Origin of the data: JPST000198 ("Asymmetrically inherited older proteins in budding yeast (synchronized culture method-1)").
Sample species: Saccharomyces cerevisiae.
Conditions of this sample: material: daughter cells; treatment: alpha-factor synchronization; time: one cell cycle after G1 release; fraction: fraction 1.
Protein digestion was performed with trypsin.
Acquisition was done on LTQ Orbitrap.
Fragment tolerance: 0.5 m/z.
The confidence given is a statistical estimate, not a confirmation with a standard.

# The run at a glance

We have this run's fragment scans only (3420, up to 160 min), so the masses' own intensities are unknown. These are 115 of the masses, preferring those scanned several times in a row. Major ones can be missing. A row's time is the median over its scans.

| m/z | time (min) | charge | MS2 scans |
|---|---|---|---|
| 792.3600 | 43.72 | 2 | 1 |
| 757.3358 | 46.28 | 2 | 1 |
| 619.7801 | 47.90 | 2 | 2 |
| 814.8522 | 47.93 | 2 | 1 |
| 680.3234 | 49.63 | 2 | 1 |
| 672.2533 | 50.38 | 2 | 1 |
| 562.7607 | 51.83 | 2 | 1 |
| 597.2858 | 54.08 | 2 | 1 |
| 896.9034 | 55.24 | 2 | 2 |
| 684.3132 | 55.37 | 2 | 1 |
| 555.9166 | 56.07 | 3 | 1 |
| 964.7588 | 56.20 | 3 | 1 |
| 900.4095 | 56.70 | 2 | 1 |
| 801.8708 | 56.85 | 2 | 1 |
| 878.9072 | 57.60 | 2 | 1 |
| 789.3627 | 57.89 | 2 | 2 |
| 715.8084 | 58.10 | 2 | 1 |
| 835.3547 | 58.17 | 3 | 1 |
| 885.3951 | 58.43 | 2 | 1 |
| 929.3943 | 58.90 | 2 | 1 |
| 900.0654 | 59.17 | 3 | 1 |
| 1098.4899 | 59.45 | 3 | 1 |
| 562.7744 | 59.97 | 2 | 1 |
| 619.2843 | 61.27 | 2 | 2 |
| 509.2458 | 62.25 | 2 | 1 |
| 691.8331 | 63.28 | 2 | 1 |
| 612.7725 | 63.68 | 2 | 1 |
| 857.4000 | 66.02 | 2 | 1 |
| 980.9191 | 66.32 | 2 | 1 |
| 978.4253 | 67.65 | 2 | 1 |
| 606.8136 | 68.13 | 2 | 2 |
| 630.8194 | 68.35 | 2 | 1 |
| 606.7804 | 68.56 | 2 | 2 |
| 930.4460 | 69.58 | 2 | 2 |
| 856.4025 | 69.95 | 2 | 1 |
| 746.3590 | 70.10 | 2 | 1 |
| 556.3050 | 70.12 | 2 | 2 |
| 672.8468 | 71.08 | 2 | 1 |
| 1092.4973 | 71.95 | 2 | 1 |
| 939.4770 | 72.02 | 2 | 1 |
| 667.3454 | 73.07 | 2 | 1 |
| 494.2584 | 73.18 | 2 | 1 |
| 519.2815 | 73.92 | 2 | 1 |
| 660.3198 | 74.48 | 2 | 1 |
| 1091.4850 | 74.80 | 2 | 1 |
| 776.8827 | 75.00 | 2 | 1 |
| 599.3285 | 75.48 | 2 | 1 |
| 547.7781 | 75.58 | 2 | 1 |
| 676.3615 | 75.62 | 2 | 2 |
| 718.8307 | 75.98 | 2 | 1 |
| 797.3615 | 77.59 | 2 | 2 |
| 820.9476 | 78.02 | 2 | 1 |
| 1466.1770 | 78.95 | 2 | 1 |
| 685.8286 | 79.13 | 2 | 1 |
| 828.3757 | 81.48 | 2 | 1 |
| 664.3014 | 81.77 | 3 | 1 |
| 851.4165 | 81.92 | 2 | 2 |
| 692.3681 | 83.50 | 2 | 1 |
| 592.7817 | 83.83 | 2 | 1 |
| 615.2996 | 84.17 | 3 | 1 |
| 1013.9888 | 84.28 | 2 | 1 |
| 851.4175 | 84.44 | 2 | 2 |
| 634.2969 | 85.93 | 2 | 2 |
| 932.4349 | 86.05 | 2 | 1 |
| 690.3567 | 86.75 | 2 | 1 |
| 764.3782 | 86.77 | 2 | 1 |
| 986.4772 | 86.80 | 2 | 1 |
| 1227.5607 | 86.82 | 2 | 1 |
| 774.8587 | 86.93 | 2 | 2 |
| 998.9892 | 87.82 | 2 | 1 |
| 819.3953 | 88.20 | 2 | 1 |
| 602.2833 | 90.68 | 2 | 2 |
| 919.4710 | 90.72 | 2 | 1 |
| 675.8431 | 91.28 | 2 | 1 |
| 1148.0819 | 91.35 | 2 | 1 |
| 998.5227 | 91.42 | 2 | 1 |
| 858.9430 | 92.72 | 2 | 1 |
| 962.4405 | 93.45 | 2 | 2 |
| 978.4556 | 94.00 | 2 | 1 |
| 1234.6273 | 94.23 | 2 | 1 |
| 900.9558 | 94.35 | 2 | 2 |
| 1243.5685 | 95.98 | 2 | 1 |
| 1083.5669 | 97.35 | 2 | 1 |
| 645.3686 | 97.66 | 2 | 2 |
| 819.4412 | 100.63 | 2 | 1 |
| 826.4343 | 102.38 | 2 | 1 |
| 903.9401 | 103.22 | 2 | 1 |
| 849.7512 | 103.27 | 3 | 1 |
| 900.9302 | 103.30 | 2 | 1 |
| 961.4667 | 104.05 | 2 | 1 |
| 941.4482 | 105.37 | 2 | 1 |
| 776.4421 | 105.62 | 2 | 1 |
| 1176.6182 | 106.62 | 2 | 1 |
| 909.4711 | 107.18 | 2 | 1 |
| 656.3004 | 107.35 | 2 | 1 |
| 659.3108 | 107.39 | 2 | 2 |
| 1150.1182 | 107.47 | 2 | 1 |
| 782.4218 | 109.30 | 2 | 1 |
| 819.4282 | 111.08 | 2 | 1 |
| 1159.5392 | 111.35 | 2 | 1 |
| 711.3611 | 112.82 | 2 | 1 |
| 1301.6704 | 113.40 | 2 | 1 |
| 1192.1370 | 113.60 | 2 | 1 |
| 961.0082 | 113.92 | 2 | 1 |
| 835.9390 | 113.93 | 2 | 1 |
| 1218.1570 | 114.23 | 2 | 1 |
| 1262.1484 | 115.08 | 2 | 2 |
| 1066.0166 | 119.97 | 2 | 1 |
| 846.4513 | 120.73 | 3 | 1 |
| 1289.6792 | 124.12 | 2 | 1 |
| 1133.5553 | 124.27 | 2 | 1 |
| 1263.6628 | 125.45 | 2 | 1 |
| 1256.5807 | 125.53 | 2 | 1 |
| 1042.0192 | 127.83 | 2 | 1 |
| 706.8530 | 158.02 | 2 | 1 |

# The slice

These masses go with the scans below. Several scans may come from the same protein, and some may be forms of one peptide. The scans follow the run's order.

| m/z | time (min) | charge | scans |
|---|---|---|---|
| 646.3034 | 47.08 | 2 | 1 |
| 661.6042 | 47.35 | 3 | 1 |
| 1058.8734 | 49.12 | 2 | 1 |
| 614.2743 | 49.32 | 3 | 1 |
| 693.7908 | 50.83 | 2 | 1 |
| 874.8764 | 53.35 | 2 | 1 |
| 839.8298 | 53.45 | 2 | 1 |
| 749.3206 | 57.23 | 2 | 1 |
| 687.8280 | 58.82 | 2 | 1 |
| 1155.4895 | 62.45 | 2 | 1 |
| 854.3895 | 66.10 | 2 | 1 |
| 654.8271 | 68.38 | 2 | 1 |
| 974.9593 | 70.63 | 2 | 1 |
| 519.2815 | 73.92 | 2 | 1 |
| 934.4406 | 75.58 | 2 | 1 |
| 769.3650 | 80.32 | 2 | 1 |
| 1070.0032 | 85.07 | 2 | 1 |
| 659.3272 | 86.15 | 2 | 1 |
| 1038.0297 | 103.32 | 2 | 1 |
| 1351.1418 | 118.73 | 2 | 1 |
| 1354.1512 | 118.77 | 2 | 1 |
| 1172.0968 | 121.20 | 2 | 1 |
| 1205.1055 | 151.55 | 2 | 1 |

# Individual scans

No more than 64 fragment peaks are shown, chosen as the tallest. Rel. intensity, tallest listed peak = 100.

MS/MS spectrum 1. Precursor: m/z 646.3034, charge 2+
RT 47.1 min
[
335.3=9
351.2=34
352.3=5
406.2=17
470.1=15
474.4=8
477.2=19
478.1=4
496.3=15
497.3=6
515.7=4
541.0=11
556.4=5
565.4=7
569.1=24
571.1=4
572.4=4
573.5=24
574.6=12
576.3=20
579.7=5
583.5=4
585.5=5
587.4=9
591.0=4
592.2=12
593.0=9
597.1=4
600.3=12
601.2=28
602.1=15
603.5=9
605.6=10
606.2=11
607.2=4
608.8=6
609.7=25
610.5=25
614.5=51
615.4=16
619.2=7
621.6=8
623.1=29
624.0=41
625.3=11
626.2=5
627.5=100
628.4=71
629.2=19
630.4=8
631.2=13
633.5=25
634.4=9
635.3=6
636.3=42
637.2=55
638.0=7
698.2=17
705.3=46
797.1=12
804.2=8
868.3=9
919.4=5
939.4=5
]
Ion assignments: 335.3 [y3], 406.2 [y4], 470.1 [b4-H2O], 477.2 [y5], 478.1 [y5+i], 569.1 [b5-H2O], 576.3 [y6], 587.4 [b5], 637.2 [p-H2O^2], 705.3 [y7], 868.3 [b8-H2O], 919.4 [y9], 939.4 [b9-H2O]
ID: ENEDVEVAATSK
Confidence in the match: confident

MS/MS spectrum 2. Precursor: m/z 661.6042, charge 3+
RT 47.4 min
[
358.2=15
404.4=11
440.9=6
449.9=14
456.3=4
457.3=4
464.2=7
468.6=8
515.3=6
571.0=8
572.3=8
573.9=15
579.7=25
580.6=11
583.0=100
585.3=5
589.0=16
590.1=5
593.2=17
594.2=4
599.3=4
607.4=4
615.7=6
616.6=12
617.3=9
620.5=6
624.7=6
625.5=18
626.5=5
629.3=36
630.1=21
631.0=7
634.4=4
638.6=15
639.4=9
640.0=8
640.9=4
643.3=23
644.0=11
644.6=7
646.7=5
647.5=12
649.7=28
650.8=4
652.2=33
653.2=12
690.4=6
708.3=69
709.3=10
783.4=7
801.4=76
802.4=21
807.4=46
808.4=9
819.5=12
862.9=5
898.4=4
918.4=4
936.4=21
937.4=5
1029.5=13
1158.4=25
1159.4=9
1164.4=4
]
Ion assignments: 404.4 [y7^2], 449.9 [b8-H2O^2], 456.3 [b4-H2O], 464.2 [y4], 468.6 [y8^2], 515.3 [b9-H2O^2], 573.9 [y10-H2O^2], 579.7 [b10-H2O^2], 583.0 [y10^2], 585.3 [b5-H2O], 589.0 [b10^2], 593.2 [y5], 594.2 [y5+i], 629.3 [b11-H2O^2], 638.6 [b11^2], 647.5 [y11^2], 690.4 [b6], 708.3 [y6], 709.3 [y6+i], 801.4 [b7-H2O], 807.4 [y7], 808.4 [y7+i], 819.5 [y14^2 or b7], 862.9 [y15^2], 898.4 [b8-H2O], 936.4 [y8], 937.4 [y8+i], 1164.4 [y10]
ID: EESKESEPMEVDEDDSK
Confidence in the match: confident

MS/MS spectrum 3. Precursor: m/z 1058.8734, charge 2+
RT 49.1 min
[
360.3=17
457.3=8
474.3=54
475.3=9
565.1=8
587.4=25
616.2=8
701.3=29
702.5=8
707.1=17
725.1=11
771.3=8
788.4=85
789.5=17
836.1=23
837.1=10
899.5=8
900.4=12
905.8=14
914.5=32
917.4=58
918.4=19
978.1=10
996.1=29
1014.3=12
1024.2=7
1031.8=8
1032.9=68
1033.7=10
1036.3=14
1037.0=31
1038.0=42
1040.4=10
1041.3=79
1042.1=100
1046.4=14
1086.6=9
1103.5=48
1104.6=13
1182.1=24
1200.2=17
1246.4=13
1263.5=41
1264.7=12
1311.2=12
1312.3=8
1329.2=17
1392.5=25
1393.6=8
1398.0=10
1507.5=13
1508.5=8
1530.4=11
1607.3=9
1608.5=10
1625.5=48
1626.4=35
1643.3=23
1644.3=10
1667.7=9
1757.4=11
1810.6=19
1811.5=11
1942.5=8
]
Ion assignments: 360.3 [y3], 457.3 [y4-NH3], 474.3 [y4], 475.3 [y4+i], 587.4 [y5], 701.3 [y6], 702.5 [y6+i], 707.1 [b5-H2O], 725.1 [b5], 771.3 [y7-NH3], 788.4 [y7], 789.5 [y7+i], 836.1 [b6-H2O], 837.1 [b6-H2O+i], 899.5 [y8-H2O], 900.4 [y8-NH3], 914.5 [y15^2], 917.4 [y8], 918.4 [y8+i], 996.1 [b7-H2O], 1014.3 [b7], 1046.4 [y9], 1103.5 [y10], 1104.6 [y10+i], 1200.2 [b9], 1246.4 [y11-NH3], 1263.5 [y11], 1264.7 [y11+i], 1329.2 [b10], 1392.5 [y12], 1393.6 [y12+i], 1507.5 [y13], 1508.5 [y13+i], 1530.4 [b12], 1625.5 [b13-H2O], 1626.4 [b13-H2O+i], 1667.7 [y14], 1757.4 [b14], 1810.6 [y15-NH3 or b15-H2O], 1942.5 [b16]
ID: EC(+57.02)C(+57.02)C(+57.02)DEC(+57.02)GEESNLNANR
Confidence in the match: confident

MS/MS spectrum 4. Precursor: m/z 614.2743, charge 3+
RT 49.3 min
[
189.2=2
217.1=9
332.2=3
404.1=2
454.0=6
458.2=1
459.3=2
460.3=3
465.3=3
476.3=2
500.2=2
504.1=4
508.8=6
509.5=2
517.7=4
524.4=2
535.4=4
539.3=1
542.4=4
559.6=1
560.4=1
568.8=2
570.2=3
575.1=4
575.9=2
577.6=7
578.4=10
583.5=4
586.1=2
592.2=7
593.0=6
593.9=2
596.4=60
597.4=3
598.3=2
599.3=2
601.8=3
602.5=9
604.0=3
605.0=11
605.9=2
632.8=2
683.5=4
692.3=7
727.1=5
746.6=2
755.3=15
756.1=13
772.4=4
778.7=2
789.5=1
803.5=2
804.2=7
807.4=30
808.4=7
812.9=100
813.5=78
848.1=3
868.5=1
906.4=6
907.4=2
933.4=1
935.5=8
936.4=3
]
Ion assignments: 189.2 [a2], 217.1 [b2], 332.2 [b3], 454.0 [y8^2], 517.7 [b10^2], 535.4 [y9^2], 683.5 [y12^2], 692.3 [y6], 727.1 [y13^2], 755.3 [y14^2 or b8-NH3], 772.4 [b8], 807.4 [y7], 808.4 [y7+i], 812.9 [y15^2], 906.4 [y8], 907.4 [y8+i], 935.5 [b9], 936.4 [b9+i]
ID: SEDGSKPAYVDDDTVDK
Confidence in the match: confident

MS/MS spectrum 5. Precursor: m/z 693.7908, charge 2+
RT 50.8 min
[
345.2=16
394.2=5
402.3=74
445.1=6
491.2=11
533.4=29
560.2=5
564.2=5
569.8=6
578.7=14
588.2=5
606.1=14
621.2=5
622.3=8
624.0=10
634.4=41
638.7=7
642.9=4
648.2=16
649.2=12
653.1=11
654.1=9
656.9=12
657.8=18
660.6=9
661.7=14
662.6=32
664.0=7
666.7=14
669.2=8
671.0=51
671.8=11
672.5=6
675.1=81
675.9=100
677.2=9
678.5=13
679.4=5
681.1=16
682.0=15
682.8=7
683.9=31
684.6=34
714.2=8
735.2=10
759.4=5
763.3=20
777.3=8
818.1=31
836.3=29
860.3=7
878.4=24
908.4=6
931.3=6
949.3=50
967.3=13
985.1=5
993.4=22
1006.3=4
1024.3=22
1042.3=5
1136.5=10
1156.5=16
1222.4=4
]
Ion assignments: 345.2 [y3], 394.2 [b3], 402.3 [y4], 491.2 [b4-H2O], 533.4 [y5], 569.8 [y10-H2O^2], 578.7 [y10^2], 634.4 [y6], 684.6 [p-H2O^2], 735.2 [b6-H2O], 763.3 [y7], 836.3 [b7-H2O], 878.4 [y8], 967.3 [b8-H2O], 993.4 [y9], 1042.3 [b9], 1156.5 [y10], 1222.4 [b11-H2O]
ID: ETYDDETMGPTK
Confidence in the match: confident

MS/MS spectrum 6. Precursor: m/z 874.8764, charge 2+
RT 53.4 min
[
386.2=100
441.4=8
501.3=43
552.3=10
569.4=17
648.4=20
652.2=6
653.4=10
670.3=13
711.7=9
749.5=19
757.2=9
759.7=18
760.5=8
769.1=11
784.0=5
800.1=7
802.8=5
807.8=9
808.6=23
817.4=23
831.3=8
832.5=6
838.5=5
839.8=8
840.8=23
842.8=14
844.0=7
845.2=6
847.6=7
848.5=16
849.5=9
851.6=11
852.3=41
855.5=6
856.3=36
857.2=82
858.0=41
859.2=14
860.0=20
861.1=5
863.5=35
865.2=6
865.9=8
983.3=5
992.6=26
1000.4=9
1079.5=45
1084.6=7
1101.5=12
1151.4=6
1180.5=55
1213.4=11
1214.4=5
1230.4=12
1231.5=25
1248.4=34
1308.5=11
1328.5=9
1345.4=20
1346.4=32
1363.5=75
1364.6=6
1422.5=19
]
Ion assignments: 386.2 [y3], 441.4 [b4], 501.3 [y4], 552.3 [b5-NH3], 569.4 [b5], 648.4 [y5], 652.2 [b6-H2O], 653.4 [b6-NH3], 670.3 [b6], 749.5 [y6], 757.2 [b7], 769.1 [y13^2], 808.6 [y14-H2O^2], 817.4 [y14^2], 845.2 [y7-H2O], 863.5 [y7], 865.9 [p-H2O^2], 983.3 [b9-NH3], 992.6 [y8], 1000.4 [b9], 1079.5 [y9], 1084.6 [b10-NH3], 1101.5 [b10], 1180.5 [y10], 1231.5 [b11-NH3], 1248.4 [b11], 1308.5 [y11], 1345.4 [b12-H2O], 1363.5 [b12], 1364.6 [b12+i], 1422.5 [y12]
ID: DPNNQTSENTFDPNR
Confidence in the match: confident

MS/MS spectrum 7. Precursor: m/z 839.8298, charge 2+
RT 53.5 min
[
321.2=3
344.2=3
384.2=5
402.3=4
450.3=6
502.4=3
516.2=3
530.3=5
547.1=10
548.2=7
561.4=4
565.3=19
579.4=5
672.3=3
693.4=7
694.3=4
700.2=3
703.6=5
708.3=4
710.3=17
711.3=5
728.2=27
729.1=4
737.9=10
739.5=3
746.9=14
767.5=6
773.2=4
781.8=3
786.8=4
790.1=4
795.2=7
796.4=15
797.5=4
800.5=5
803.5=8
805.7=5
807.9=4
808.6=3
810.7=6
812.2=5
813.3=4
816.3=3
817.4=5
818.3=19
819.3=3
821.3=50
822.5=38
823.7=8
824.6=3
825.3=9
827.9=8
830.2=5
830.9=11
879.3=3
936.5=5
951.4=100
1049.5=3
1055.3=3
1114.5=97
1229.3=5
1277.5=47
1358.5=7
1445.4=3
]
Ion assignments: 321.2 [y3], 384.2 [b4-H2O], 402.3 [b4], 450.3 [y4], 547.1 [b5-H2O], 565.3 [b5], 579.4 [y5], 710.3 [b6-H2O], 728.2 [b6], 729.1 [b6+i], 737.9 [y12-H2O^2], 746.9 [y12^2], 818.3 [y7-H2O], 825.3 [b7-H2O], 830.9 [p-H2O^2], 951.4 [y8], 1114.5 [y9], 1277.5 [y10], 1358.5 [b11]
ID: ADSQYYDPC(+57.02)EESSK
Confidence in the match: confident

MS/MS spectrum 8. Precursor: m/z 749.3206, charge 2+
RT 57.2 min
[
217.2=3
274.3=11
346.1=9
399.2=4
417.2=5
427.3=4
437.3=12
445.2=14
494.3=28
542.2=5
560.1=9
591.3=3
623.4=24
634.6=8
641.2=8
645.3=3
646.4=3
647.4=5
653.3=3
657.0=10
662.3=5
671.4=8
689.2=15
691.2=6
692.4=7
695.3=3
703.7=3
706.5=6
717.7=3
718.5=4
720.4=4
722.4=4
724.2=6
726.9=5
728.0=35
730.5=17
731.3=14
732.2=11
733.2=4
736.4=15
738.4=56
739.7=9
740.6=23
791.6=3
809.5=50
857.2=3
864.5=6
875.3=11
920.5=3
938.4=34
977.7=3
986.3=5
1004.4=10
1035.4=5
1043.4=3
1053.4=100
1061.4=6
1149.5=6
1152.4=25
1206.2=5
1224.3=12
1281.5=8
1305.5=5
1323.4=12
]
Ion assignments: 217.2 [b2], 274.3 [y2], 346.1 [b3], 417.2 [a4], 427.3 [b4-H2O], 437.3 [y3], 445.2 [b4], 494.3 [y4], 542.2 [b5-H2O], 560.1 [b5], 623.4 [y5], 641.2 [y11^2], 671.4 [b6-H2O], 689.2 [b6], 720.4 [y6-H2O], 738.4 [y6], 740.6 [p-H2O^2], 809.5 [y7], 857.2 [b8-H2O], 875.3 [b8], 920.5 [y8-H2O], 938.4 [y8], 986.3 [b9-H2O], 1004.4 [b9], 1035.4 [y9-H2O], 1043.4 [b10-H2O], 1053.4 [y9], 1061.4 [b10], 1152.4 [y10], 1224.3 [b11], 1281.5 [y11], 1305.5 [b12-H2O], 1323.4 [b12]
ID: TDEVDEADEGYVR
Confidence in the match: confident

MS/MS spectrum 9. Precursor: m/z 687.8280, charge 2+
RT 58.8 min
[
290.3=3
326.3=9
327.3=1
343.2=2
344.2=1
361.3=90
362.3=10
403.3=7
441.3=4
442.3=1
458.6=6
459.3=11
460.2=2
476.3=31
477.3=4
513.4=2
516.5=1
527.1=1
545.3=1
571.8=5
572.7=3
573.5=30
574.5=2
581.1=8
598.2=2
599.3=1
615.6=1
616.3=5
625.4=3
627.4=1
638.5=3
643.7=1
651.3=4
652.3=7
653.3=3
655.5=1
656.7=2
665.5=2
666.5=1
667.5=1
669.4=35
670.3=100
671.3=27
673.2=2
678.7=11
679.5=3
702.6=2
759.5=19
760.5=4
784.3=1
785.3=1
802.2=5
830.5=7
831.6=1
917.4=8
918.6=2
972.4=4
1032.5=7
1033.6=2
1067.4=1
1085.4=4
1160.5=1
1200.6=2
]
Ion assignments: 290.3 [y2], 326.3 [b3-NH3], 403.3 [y3], 441.3 [b4-NH3], 442.3 [b4-NH3+i], 459.3 [y9^2], 573.5 [y5], 574.5 [y5+i], 598.2 [b6-H2O], 616.3 [b6], 638.5 [y12^2], 678.7 [p-H2O^2], 702.6 [y6], 759.5 [y7], 760.5 [y7+i], 802.2 [b8], 830.5 [y8], 831.6 [y8+i], 917.4 [y9], 918.6 [y9+i], 972.4 [b10], 1032.5 [y10], 1033.6 [y10+i], 1085.4 [b11]
ID: VDQDSAGEGLIDR
Confidence in the match: confident

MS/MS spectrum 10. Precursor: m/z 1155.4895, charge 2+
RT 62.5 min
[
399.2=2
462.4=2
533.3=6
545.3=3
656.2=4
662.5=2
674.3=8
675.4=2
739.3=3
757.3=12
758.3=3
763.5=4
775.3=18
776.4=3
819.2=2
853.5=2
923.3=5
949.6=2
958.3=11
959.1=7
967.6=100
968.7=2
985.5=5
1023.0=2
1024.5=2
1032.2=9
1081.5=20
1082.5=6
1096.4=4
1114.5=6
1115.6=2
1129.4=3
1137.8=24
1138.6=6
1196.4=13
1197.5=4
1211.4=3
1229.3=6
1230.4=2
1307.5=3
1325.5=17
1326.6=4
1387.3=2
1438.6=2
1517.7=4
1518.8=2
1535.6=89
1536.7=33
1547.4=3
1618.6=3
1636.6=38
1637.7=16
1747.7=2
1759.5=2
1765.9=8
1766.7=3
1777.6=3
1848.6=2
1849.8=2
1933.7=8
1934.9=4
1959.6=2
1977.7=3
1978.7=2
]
Ion assignments: 462.4 [y4], 533.3 [y5], 545.3 [b5], 656.2 [b6-H2O], 662.5 [y6], 674.3 [b6], 675.4 [b6+i], 757.3 [b7-H2O], 758.3 [b7-H2O+i], 763.5 [y7], 775.3 [b7], 776.4 [b7+i], 923.3 [y8], 958.3 [y18-H2O^2], 967.6 [y18^2], 985.5 [b9], 1023.0 [y19-H2O^2], 1024.5 [y9], 1032.2 [y19^2], 1081.5 [y10], 1082.5 [y10+i], 1096.4 [b10-H2O], 1114.5 [b10], 1115.6 [b10+i], 1196.4 [y11], 1197.5 [y11+i], 1211.4 [b11-H2O], 1307.5 [y12-H2O], 1325.5 [y12], 1326.6 [y12+i], 1438.6 [y13], 1517.7 [y14-H2O], 1518.8 [y14-H2O+i], 1535.6 [y14], 1536.7 [y14+i], 1547.4 [b14], 1618.6 [y15-H2O], 1636.6 [y15], 1637.7 [y15+i], 1747.7 [y16-H2O], 1759.5 [b16-H2O], 1765.9 [y16], 1766.7 [y16+i], 1777.6 [b16], 1848.6 [b17], 1849.8 [b17+i], 1933.7 [y18], 1934.9 [y18+i], 1959.6 [b18-H2O], 1977.7 [b18], 1978.7 [b18+i]
ID: C(+57.02)SEPAETPIEDGTC(+57.02)TEAEVSK
Confidence in the match: confident

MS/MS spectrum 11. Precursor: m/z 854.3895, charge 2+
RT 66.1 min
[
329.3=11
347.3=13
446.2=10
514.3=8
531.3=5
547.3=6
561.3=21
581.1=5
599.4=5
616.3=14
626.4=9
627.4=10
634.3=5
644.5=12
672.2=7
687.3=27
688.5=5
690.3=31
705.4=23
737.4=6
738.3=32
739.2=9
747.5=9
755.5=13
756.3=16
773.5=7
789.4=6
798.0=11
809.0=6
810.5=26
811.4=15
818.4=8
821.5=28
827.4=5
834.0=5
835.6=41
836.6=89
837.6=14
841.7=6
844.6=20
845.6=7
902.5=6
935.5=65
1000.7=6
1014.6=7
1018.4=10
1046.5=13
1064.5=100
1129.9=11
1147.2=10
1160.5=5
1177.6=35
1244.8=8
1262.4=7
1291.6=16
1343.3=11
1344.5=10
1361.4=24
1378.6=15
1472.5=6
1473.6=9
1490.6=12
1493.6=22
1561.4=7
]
Ion assignments: 329.3 [y3-H2O], 347.3 [y3], 446.2 [y4], 514.3 [b5-NH3], 531.3 [b5], 561.3 [y5], 616.3 [a6], 626.4 [b6-H2O], 627.4 [b6-NH3], 644.5 [b6], 672.2 [y6-H2O], 690.3 [y6], 738.3 [y13-H2O^2], 747.5 [y13^2], 755.5 [b7-H2O], 756.3 [b7-NH3], 773.5 [b7], 798.0 [y14^2], 821.5 [y7], 935.5 [y8], 1018.4 [b9], 1046.5 [y9-H2O], 1064.5 [y9], 1160.5 [y10-NH3], 1177.6 [y10], 1262.4 [b11], 1291.6 [y11], 1378.6 [y12], 1472.5 [b13-H2O], 1473.6 [b13-NH3], 1490.6 [b13], 1493.6 [y13]
ID: ITDSNLENMEDVEAK
Confidence in the match: confident

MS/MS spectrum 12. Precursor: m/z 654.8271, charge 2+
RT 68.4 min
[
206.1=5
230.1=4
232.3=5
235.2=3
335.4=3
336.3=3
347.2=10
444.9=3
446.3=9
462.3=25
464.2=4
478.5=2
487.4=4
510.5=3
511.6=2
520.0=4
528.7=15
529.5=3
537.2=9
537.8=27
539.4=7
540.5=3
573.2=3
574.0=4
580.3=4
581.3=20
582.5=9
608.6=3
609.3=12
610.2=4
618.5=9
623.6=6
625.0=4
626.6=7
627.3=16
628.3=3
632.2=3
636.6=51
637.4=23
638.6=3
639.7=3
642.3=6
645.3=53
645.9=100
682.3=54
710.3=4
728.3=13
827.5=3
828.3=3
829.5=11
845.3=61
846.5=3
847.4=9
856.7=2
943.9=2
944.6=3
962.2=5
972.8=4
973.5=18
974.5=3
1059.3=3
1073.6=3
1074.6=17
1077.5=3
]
Ion assignments: none
ID: not identified

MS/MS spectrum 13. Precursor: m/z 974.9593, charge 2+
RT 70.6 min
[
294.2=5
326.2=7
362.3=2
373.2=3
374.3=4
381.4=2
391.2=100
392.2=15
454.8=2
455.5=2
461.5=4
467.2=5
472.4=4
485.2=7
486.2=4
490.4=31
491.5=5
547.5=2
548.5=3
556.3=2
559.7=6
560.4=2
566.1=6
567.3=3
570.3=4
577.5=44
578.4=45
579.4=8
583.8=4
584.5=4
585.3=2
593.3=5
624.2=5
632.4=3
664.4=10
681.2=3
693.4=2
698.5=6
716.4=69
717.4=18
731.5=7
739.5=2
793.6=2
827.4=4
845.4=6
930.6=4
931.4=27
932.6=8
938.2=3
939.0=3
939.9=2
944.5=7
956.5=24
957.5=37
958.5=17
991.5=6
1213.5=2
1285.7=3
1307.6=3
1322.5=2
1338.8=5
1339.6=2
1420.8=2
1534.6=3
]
Ion assignments: 326.2 [b3-H2O], 381.4 [y3], 593.3 [y5], 664.4 [y6], 739.5 [b7-H2O], 793.6 [y7], 827.4 [b8-NH3], 991.5 [y9], 1285.7 [b12], 1307.6 [y12], 1338.8 [b13-H2O], 1420.8 [y13], 1534.6 [y14]
ID: ELTANIDSNPTEAPDFSK
Confidence in the match: fairly confident

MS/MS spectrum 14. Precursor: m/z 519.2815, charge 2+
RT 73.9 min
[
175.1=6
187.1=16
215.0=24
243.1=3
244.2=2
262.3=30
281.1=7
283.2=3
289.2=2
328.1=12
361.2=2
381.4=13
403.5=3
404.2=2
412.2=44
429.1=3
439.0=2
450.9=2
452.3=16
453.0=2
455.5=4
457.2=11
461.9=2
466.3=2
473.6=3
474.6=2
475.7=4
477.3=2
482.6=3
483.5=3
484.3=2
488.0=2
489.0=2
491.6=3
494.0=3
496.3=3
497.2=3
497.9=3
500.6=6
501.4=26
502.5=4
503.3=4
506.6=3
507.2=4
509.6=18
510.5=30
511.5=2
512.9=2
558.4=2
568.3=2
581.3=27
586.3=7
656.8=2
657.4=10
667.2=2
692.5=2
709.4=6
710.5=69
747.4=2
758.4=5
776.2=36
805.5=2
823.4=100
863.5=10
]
Ion assignments: 187.1 [a2], 215.0 [b2], 328.1 [b3], 381.4 [y3], 412.2 [y7^2], 452.3 [y4], 457.2 [b4], 510.5 [p-H2O^2], 581.3 [y5], 586.3 [b5], 657.4 [b6], 710.5 [y6], 823.4 [y7]
ID: DVIEEALSR(+6.02)
Confidence in the match: confident

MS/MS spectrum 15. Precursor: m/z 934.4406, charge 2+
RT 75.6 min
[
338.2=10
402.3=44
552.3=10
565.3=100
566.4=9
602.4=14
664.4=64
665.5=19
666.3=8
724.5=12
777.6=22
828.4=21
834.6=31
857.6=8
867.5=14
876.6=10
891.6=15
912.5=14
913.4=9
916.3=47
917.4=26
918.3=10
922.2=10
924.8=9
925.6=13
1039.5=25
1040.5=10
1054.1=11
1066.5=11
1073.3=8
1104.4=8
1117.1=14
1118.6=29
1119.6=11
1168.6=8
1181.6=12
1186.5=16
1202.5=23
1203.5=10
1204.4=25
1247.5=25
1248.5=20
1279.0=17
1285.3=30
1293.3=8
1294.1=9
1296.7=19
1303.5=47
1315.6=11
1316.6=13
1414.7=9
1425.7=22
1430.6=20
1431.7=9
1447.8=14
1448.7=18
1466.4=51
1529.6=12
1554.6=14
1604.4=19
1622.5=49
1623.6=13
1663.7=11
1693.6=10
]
Ion assignments: 402.3 [y4], 565.3 [y5], 566.4 [y5+i], 664.4 [y6], 665.5 [y6+i], 777.6 [y7], 834.6 [y14^2], 925.6 [p-H2O^2], 1066.5 [y9], 1073.3 [b9-H2O], 1181.6 [y10], 1186.5 [b10-H2O], 1204.4 [b10], 1296.7 [y11], 1303.5 [b11], 1425.7 [y12], 1448.7 [b12-H2O], 1466.4 [b12], 1554.6 [y13]
ID: TVIEEDDEC(+57.02)IVYGVAR
Confidence in the match: confident

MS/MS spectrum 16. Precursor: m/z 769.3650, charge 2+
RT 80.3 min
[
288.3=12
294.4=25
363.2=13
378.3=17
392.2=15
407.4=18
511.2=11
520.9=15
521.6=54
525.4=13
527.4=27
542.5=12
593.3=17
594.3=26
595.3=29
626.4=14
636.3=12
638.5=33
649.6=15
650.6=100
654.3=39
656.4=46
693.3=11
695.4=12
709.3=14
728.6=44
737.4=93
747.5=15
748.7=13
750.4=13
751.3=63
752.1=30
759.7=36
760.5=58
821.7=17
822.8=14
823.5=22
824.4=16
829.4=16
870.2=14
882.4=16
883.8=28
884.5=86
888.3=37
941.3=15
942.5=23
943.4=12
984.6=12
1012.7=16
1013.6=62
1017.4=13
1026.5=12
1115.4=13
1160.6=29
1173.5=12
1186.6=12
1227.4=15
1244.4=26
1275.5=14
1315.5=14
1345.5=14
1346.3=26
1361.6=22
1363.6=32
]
Ion assignments: 593.3 [b5], 595.3 [y5-H2O], 650.6 [b6], 888.3 [y7], 1026.5 [b9], 1345.5 [b12-H2O], 1363.6 [b12]
ID: C(+57.02)FPTSGKFTAEHR
Confidence in the match: fairly confident

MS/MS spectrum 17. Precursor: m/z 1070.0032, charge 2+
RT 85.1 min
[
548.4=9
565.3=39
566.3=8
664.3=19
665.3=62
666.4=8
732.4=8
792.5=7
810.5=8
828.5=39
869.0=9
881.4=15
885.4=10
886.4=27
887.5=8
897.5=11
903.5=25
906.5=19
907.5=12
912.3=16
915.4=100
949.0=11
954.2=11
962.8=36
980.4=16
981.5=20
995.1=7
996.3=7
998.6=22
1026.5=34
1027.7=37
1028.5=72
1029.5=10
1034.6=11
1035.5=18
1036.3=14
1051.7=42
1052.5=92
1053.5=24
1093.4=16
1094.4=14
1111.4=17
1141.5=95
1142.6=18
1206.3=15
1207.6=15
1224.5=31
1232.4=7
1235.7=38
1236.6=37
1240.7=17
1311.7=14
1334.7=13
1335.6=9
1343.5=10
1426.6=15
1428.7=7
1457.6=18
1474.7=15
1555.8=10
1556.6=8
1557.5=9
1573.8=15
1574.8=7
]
Ion assignments: 665.3 [y6], 666.4 [y6+i], 828.5 [b7 or y7], 881.4 [b8-H2O], 915.4 [y8], 949.0 [y17^2], 981.5 [b9-NH3], 998.6 [b9], 1028.5 [y9], 1029.5 [y9+i], 1141.5 [y10], 1142.6 [y10+i], 1240.7 [y11], 1311.7 [y12], 1426.6 [y13], 1474.7 [b13]
ID: ELLDNQDAVILSYGC(+57.02)TGDR
Confidence in the match: confident

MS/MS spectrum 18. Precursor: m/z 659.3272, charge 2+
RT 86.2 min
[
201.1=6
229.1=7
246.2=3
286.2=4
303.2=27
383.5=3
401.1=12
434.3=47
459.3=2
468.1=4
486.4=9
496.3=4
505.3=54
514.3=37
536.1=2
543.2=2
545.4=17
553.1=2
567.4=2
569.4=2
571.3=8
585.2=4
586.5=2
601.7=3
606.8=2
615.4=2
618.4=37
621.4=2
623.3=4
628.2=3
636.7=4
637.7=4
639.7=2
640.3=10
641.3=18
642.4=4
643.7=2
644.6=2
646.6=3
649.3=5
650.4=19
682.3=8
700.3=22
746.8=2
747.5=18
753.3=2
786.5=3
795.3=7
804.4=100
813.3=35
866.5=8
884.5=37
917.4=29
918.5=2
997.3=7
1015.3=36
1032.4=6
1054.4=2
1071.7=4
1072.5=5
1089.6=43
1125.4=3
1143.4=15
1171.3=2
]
Ion assignments: 201.1 [a2], 246.2 [y2], 303.2 [y3], 401.1 [b4], 434.3 [y4], 459.3 [y9^2], 486.4 [a5], 496.3 [b5-H2O], 505.3 [y5], 514.3 [b5], 545.4 [y11^2], 571.3 [b6], 618.4 [y6], 650.4 [p-H2O^2], 682.3 [b7-H2O], 700.3 [b7], 747.5 [y7], 795.3 [b8-H2O], 804.4 [y8], 813.3 [b8], 866.5 [b9-H2O], 884.5 [b9], 917.4 [y9], 918.5 [y9+i], 1032.4 [y10], 1054.4 [b11-H2O], 1089.6 [y11], 1143.4 [b12]
ID: DIGDLGEIAMGAR
Confidence in the match: confident

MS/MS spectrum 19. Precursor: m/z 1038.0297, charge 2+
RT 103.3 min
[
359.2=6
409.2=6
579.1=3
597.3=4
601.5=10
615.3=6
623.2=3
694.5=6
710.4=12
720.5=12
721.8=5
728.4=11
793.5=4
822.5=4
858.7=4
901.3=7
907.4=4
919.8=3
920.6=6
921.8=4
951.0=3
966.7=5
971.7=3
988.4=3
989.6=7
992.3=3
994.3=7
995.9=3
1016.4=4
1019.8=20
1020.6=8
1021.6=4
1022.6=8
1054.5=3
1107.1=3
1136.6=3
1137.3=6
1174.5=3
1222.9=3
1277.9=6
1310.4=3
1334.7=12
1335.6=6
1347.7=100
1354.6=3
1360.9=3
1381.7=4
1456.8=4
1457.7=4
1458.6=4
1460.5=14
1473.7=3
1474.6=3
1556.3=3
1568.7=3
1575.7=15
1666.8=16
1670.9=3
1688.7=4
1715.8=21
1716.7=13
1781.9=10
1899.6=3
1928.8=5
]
Ion assignments: 359.2 [a4], 409.2 [y3], 579.1 [y5], 597.3 [b6-H2O], 615.3 [b6], 694.5 [y6], 710.4 [b7-H2O], 728.4 [b7], 793.5 [y7], 907.4 [y8], 920.6 [b9-H2O], 951.0 [y17^2], 1022.6 [y9], 1347.7 [y12], 1381.7 [b13], 1460.5 [y13], 1575.7 [y14], 1666.8 [b16], 1670.9 [y15-H2O], 1688.7 [y15], 1781.9 [b17], 1928.8 [b18]
ID: SSVILDLPLDDNVDAVDFK
Confidence in the match: confident

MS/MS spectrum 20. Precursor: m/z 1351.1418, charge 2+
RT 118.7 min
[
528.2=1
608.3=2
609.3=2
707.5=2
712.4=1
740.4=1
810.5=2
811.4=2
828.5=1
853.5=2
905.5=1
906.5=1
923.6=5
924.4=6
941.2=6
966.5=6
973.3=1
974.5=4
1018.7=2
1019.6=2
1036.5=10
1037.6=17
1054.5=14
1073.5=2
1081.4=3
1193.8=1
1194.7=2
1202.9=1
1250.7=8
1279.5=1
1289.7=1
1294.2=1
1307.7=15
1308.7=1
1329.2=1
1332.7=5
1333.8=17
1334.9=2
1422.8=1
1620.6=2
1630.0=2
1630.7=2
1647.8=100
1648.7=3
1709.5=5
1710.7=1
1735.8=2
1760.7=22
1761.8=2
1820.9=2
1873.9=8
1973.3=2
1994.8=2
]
Ion assignments: 608.3 [y5], 707.5 [y6], 810.5 [b8-H2O], 923.6 [b9-H2O], 924.4 [b9-NH3], 941.2 [b9], 966.5 [y8], 1036.5 [b10-H2O], 1037.6 [b10-NH3], 1054.5 [b10], 1081.4 [y9], 1194.7 [y10], 1250.7 [y22^2], 1279.5 [b12], 1307.7 [y11], 1308.7 [y11+i], 1647.8 [y14], 1648.7 [y14+i], 1735.8 [b16], 1760.7 [y15], 1761.8 [y15+i], 1873.9 [y16]
ID: NSPAEDDVIIPQDILDC(+57.02)VVTNSMR
Confidence in the match: confident

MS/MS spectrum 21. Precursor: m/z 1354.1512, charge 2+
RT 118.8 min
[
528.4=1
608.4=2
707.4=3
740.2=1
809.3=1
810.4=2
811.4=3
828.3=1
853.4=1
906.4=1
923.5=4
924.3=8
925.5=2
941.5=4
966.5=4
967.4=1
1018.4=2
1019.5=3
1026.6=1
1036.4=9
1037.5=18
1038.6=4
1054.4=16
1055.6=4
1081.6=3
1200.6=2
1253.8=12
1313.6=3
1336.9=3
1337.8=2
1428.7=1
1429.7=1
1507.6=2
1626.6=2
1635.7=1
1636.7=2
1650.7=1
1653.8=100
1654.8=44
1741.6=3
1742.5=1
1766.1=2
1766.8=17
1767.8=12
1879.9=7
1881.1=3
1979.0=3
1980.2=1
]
Compared with scan 20, the neutral mass is about 6.02 Da heavier. Shared peaks include that scan's b9 and b10. Moved by the same mass: scan 20's y10 to 1200.6, y11 to 1313.6, y14 to 1653.8, y15 to 1766.8, y16 to 1879.9.
Ion assignments: 811.4 [b8-NH3], 828.3 [b8], 923.5 [b9-H2O], 924.3 [b9-NH3], 925.5 [b9-NH3+i], 941.5 [b9], 1036.4 [b10-H2O], 1037.5 [b10-NH3], 1038.6 [b10-NH3+i], 1054.4 [b10], 1200.6 [y10], 1253.8 [y22^2], 1313.6 [y11], 1635.7 [y14-H2O], 1636.7 [y14-NH3], 1653.8 [y14], 1654.8 [y14+i], 1766.8 [y15], 1767.8 [y15+i], 1879.9 [y16], 1881.1 [y16+i], 1979.0 [y17], 1980.2 [y17+i]
ID: NSPAEDDVIIPQDILDC(+57.02)VVTNSMR(+6.02)
Confidence in the match: fairly confident

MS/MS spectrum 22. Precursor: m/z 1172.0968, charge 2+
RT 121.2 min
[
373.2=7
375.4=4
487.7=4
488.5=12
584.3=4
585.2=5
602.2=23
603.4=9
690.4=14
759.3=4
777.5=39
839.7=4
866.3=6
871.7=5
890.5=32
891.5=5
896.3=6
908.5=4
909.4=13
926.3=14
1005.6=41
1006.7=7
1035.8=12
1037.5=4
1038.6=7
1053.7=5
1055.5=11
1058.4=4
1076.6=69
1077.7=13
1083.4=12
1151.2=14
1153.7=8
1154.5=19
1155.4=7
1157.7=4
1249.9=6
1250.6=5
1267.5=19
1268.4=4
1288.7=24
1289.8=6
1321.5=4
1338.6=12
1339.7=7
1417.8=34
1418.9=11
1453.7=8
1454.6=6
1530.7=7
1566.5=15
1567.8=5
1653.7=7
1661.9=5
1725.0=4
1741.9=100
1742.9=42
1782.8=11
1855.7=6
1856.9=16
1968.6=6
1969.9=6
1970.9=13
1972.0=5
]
Ion assignments: 373.2 [b3], 375.4 [y3], 488.5 [y4], 584.3 [b5-H2O], 585.2 [b5-NH3], 602.2 [b5], 690.4 [y6], 759.3 [y7-H2O], 777.5 [y7], 871.7 [y16^2], 890.5 [y8], 891.5 [y8+i], 908.5 [b8-H2O], 909.4 [b8-NH3], 926.3 [b8], 1005.6 [y9], 1006.7 [y9+i], 1035.8 [y19^2], 1037.5 [b9-H2O], 1038.6 [b9-NH3], 1055.5 [b9], 1058.4 [y10-H2O], 1076.6 [y10], 1077.7 [y10+i], 1083.4 [y20-H2O^2], 1157.7 [y11-H2O], 1250.6 [b11-NH3], 1267.5 [b11], 1268.4 [b11+i], 1288.7 [y12], 1289.8 [y12+i], 1321.5 [b12-NH3], 1338.6 [b12], 1339.7 [b12+i], 1417.8 [y13], 1418.9 [y13+i], 1453.7 [b13], 1454.6 [b13+i], 1530.7 [y14], 1566.5 [b14], 1653.7 [b15], 1741.9 [y16], 1742.9 [y16+i], 1855.7 [b17], 1856.9 [y17], 1970.9 [y18], 1972.0 [y18+i]
ID: C(+57.02)LVNDPNIEIVADLSSDILSR
Confidence in the match: confident

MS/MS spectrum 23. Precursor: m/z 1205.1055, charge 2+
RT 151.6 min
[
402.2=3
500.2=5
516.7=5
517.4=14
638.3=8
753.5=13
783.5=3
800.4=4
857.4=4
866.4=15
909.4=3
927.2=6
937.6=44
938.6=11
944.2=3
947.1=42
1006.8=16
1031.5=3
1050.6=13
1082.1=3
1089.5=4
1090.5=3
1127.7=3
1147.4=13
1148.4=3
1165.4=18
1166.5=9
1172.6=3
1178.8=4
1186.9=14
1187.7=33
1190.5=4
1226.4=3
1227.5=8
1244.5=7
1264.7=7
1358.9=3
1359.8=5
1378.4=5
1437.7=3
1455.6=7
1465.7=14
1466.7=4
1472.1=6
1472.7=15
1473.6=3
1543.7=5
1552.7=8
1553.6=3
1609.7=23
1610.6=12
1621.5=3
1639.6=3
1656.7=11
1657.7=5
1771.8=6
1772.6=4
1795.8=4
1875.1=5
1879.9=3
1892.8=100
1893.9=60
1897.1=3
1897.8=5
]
Ion assignments: none
ID: unidentified

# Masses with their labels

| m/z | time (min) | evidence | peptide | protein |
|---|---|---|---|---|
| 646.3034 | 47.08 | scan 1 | ENEDVEVAATSK | YFR016C |
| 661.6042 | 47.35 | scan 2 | EESKESEPMEVDEDDSK | STI1 |
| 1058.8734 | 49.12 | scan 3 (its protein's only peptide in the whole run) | EC(+57.02)C(+57.02)C(+57.02)DEC(+57.02)GEESNLNANR | ECM32 (rests on one peptide) |
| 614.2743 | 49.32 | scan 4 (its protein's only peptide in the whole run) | SEDGSKPAYVDDDTVDK | ZWF1 (rests on one peptide) |
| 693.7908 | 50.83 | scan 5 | ETYDDETMGPTK | YFR016C |
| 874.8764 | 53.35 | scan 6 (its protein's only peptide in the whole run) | DPNNQTSENTFDPNR | HSF1 (rests on one peptide) |
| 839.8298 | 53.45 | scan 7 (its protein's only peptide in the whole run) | ADSQYYDPC(+57.02)EESSK | COX23 (rests on one peptide) |
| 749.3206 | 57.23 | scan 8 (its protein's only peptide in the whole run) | TDEVDEADEGYVR | BYE1 (rests on one peptide) |
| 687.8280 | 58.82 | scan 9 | VDQDSAGEGLIDR | YPK2 |
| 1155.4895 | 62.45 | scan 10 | C(+57.02)SEPAETPIEDGTC(+57.02)TEAEVSK | YFR016C |
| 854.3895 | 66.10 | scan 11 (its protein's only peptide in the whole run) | ITDSNLENMEDVEAK | SKG3 (rests on one peptide) |
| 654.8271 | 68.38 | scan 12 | unknown | - |
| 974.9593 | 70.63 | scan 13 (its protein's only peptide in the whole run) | ELTANIDSNPTEAPDFSK | LRG1 (rests on one peptide) |
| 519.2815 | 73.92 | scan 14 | DVIEEALSR(+6.02) | UTP7 |
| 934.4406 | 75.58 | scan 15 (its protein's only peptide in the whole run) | TVIEEDDEC(+57.02)IVYGVAR | IRC24 (rests on one peptide) |
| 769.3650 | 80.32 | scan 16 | C(+57.02)FPTSGKFTAEHR | YFR006W |
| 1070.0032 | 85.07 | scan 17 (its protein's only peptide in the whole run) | ELLDNQDAVILSYGC(+57.02)TGDR | ARH1 (rests on one peptide) |
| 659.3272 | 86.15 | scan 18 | DIGDLGEIAMGAR | CDC9 |
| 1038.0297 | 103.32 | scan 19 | SSVILDLPLDDNVDAVDFK | GDE1 |
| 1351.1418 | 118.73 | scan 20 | NSPAEDDVIIPQDILDC(+57.02)VVTNSMR | NUP85 |
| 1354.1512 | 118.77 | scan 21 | NSPAEDDVIIPQDILDC(+57.02)VVTNSMR(+6.02) | NUP85 |
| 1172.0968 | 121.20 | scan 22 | C(+57.02)LVNDPNIEIVADLSSDILSR | SER1 |
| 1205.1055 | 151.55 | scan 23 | unknown | - |

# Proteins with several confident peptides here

- Scans 1, 5 and 10: 3 peptides of Uncharacterized protein YFR016C (YFR016C, P43597). These scans cover residues 434-445, 900-911 and 918-938 of its 1233 residues.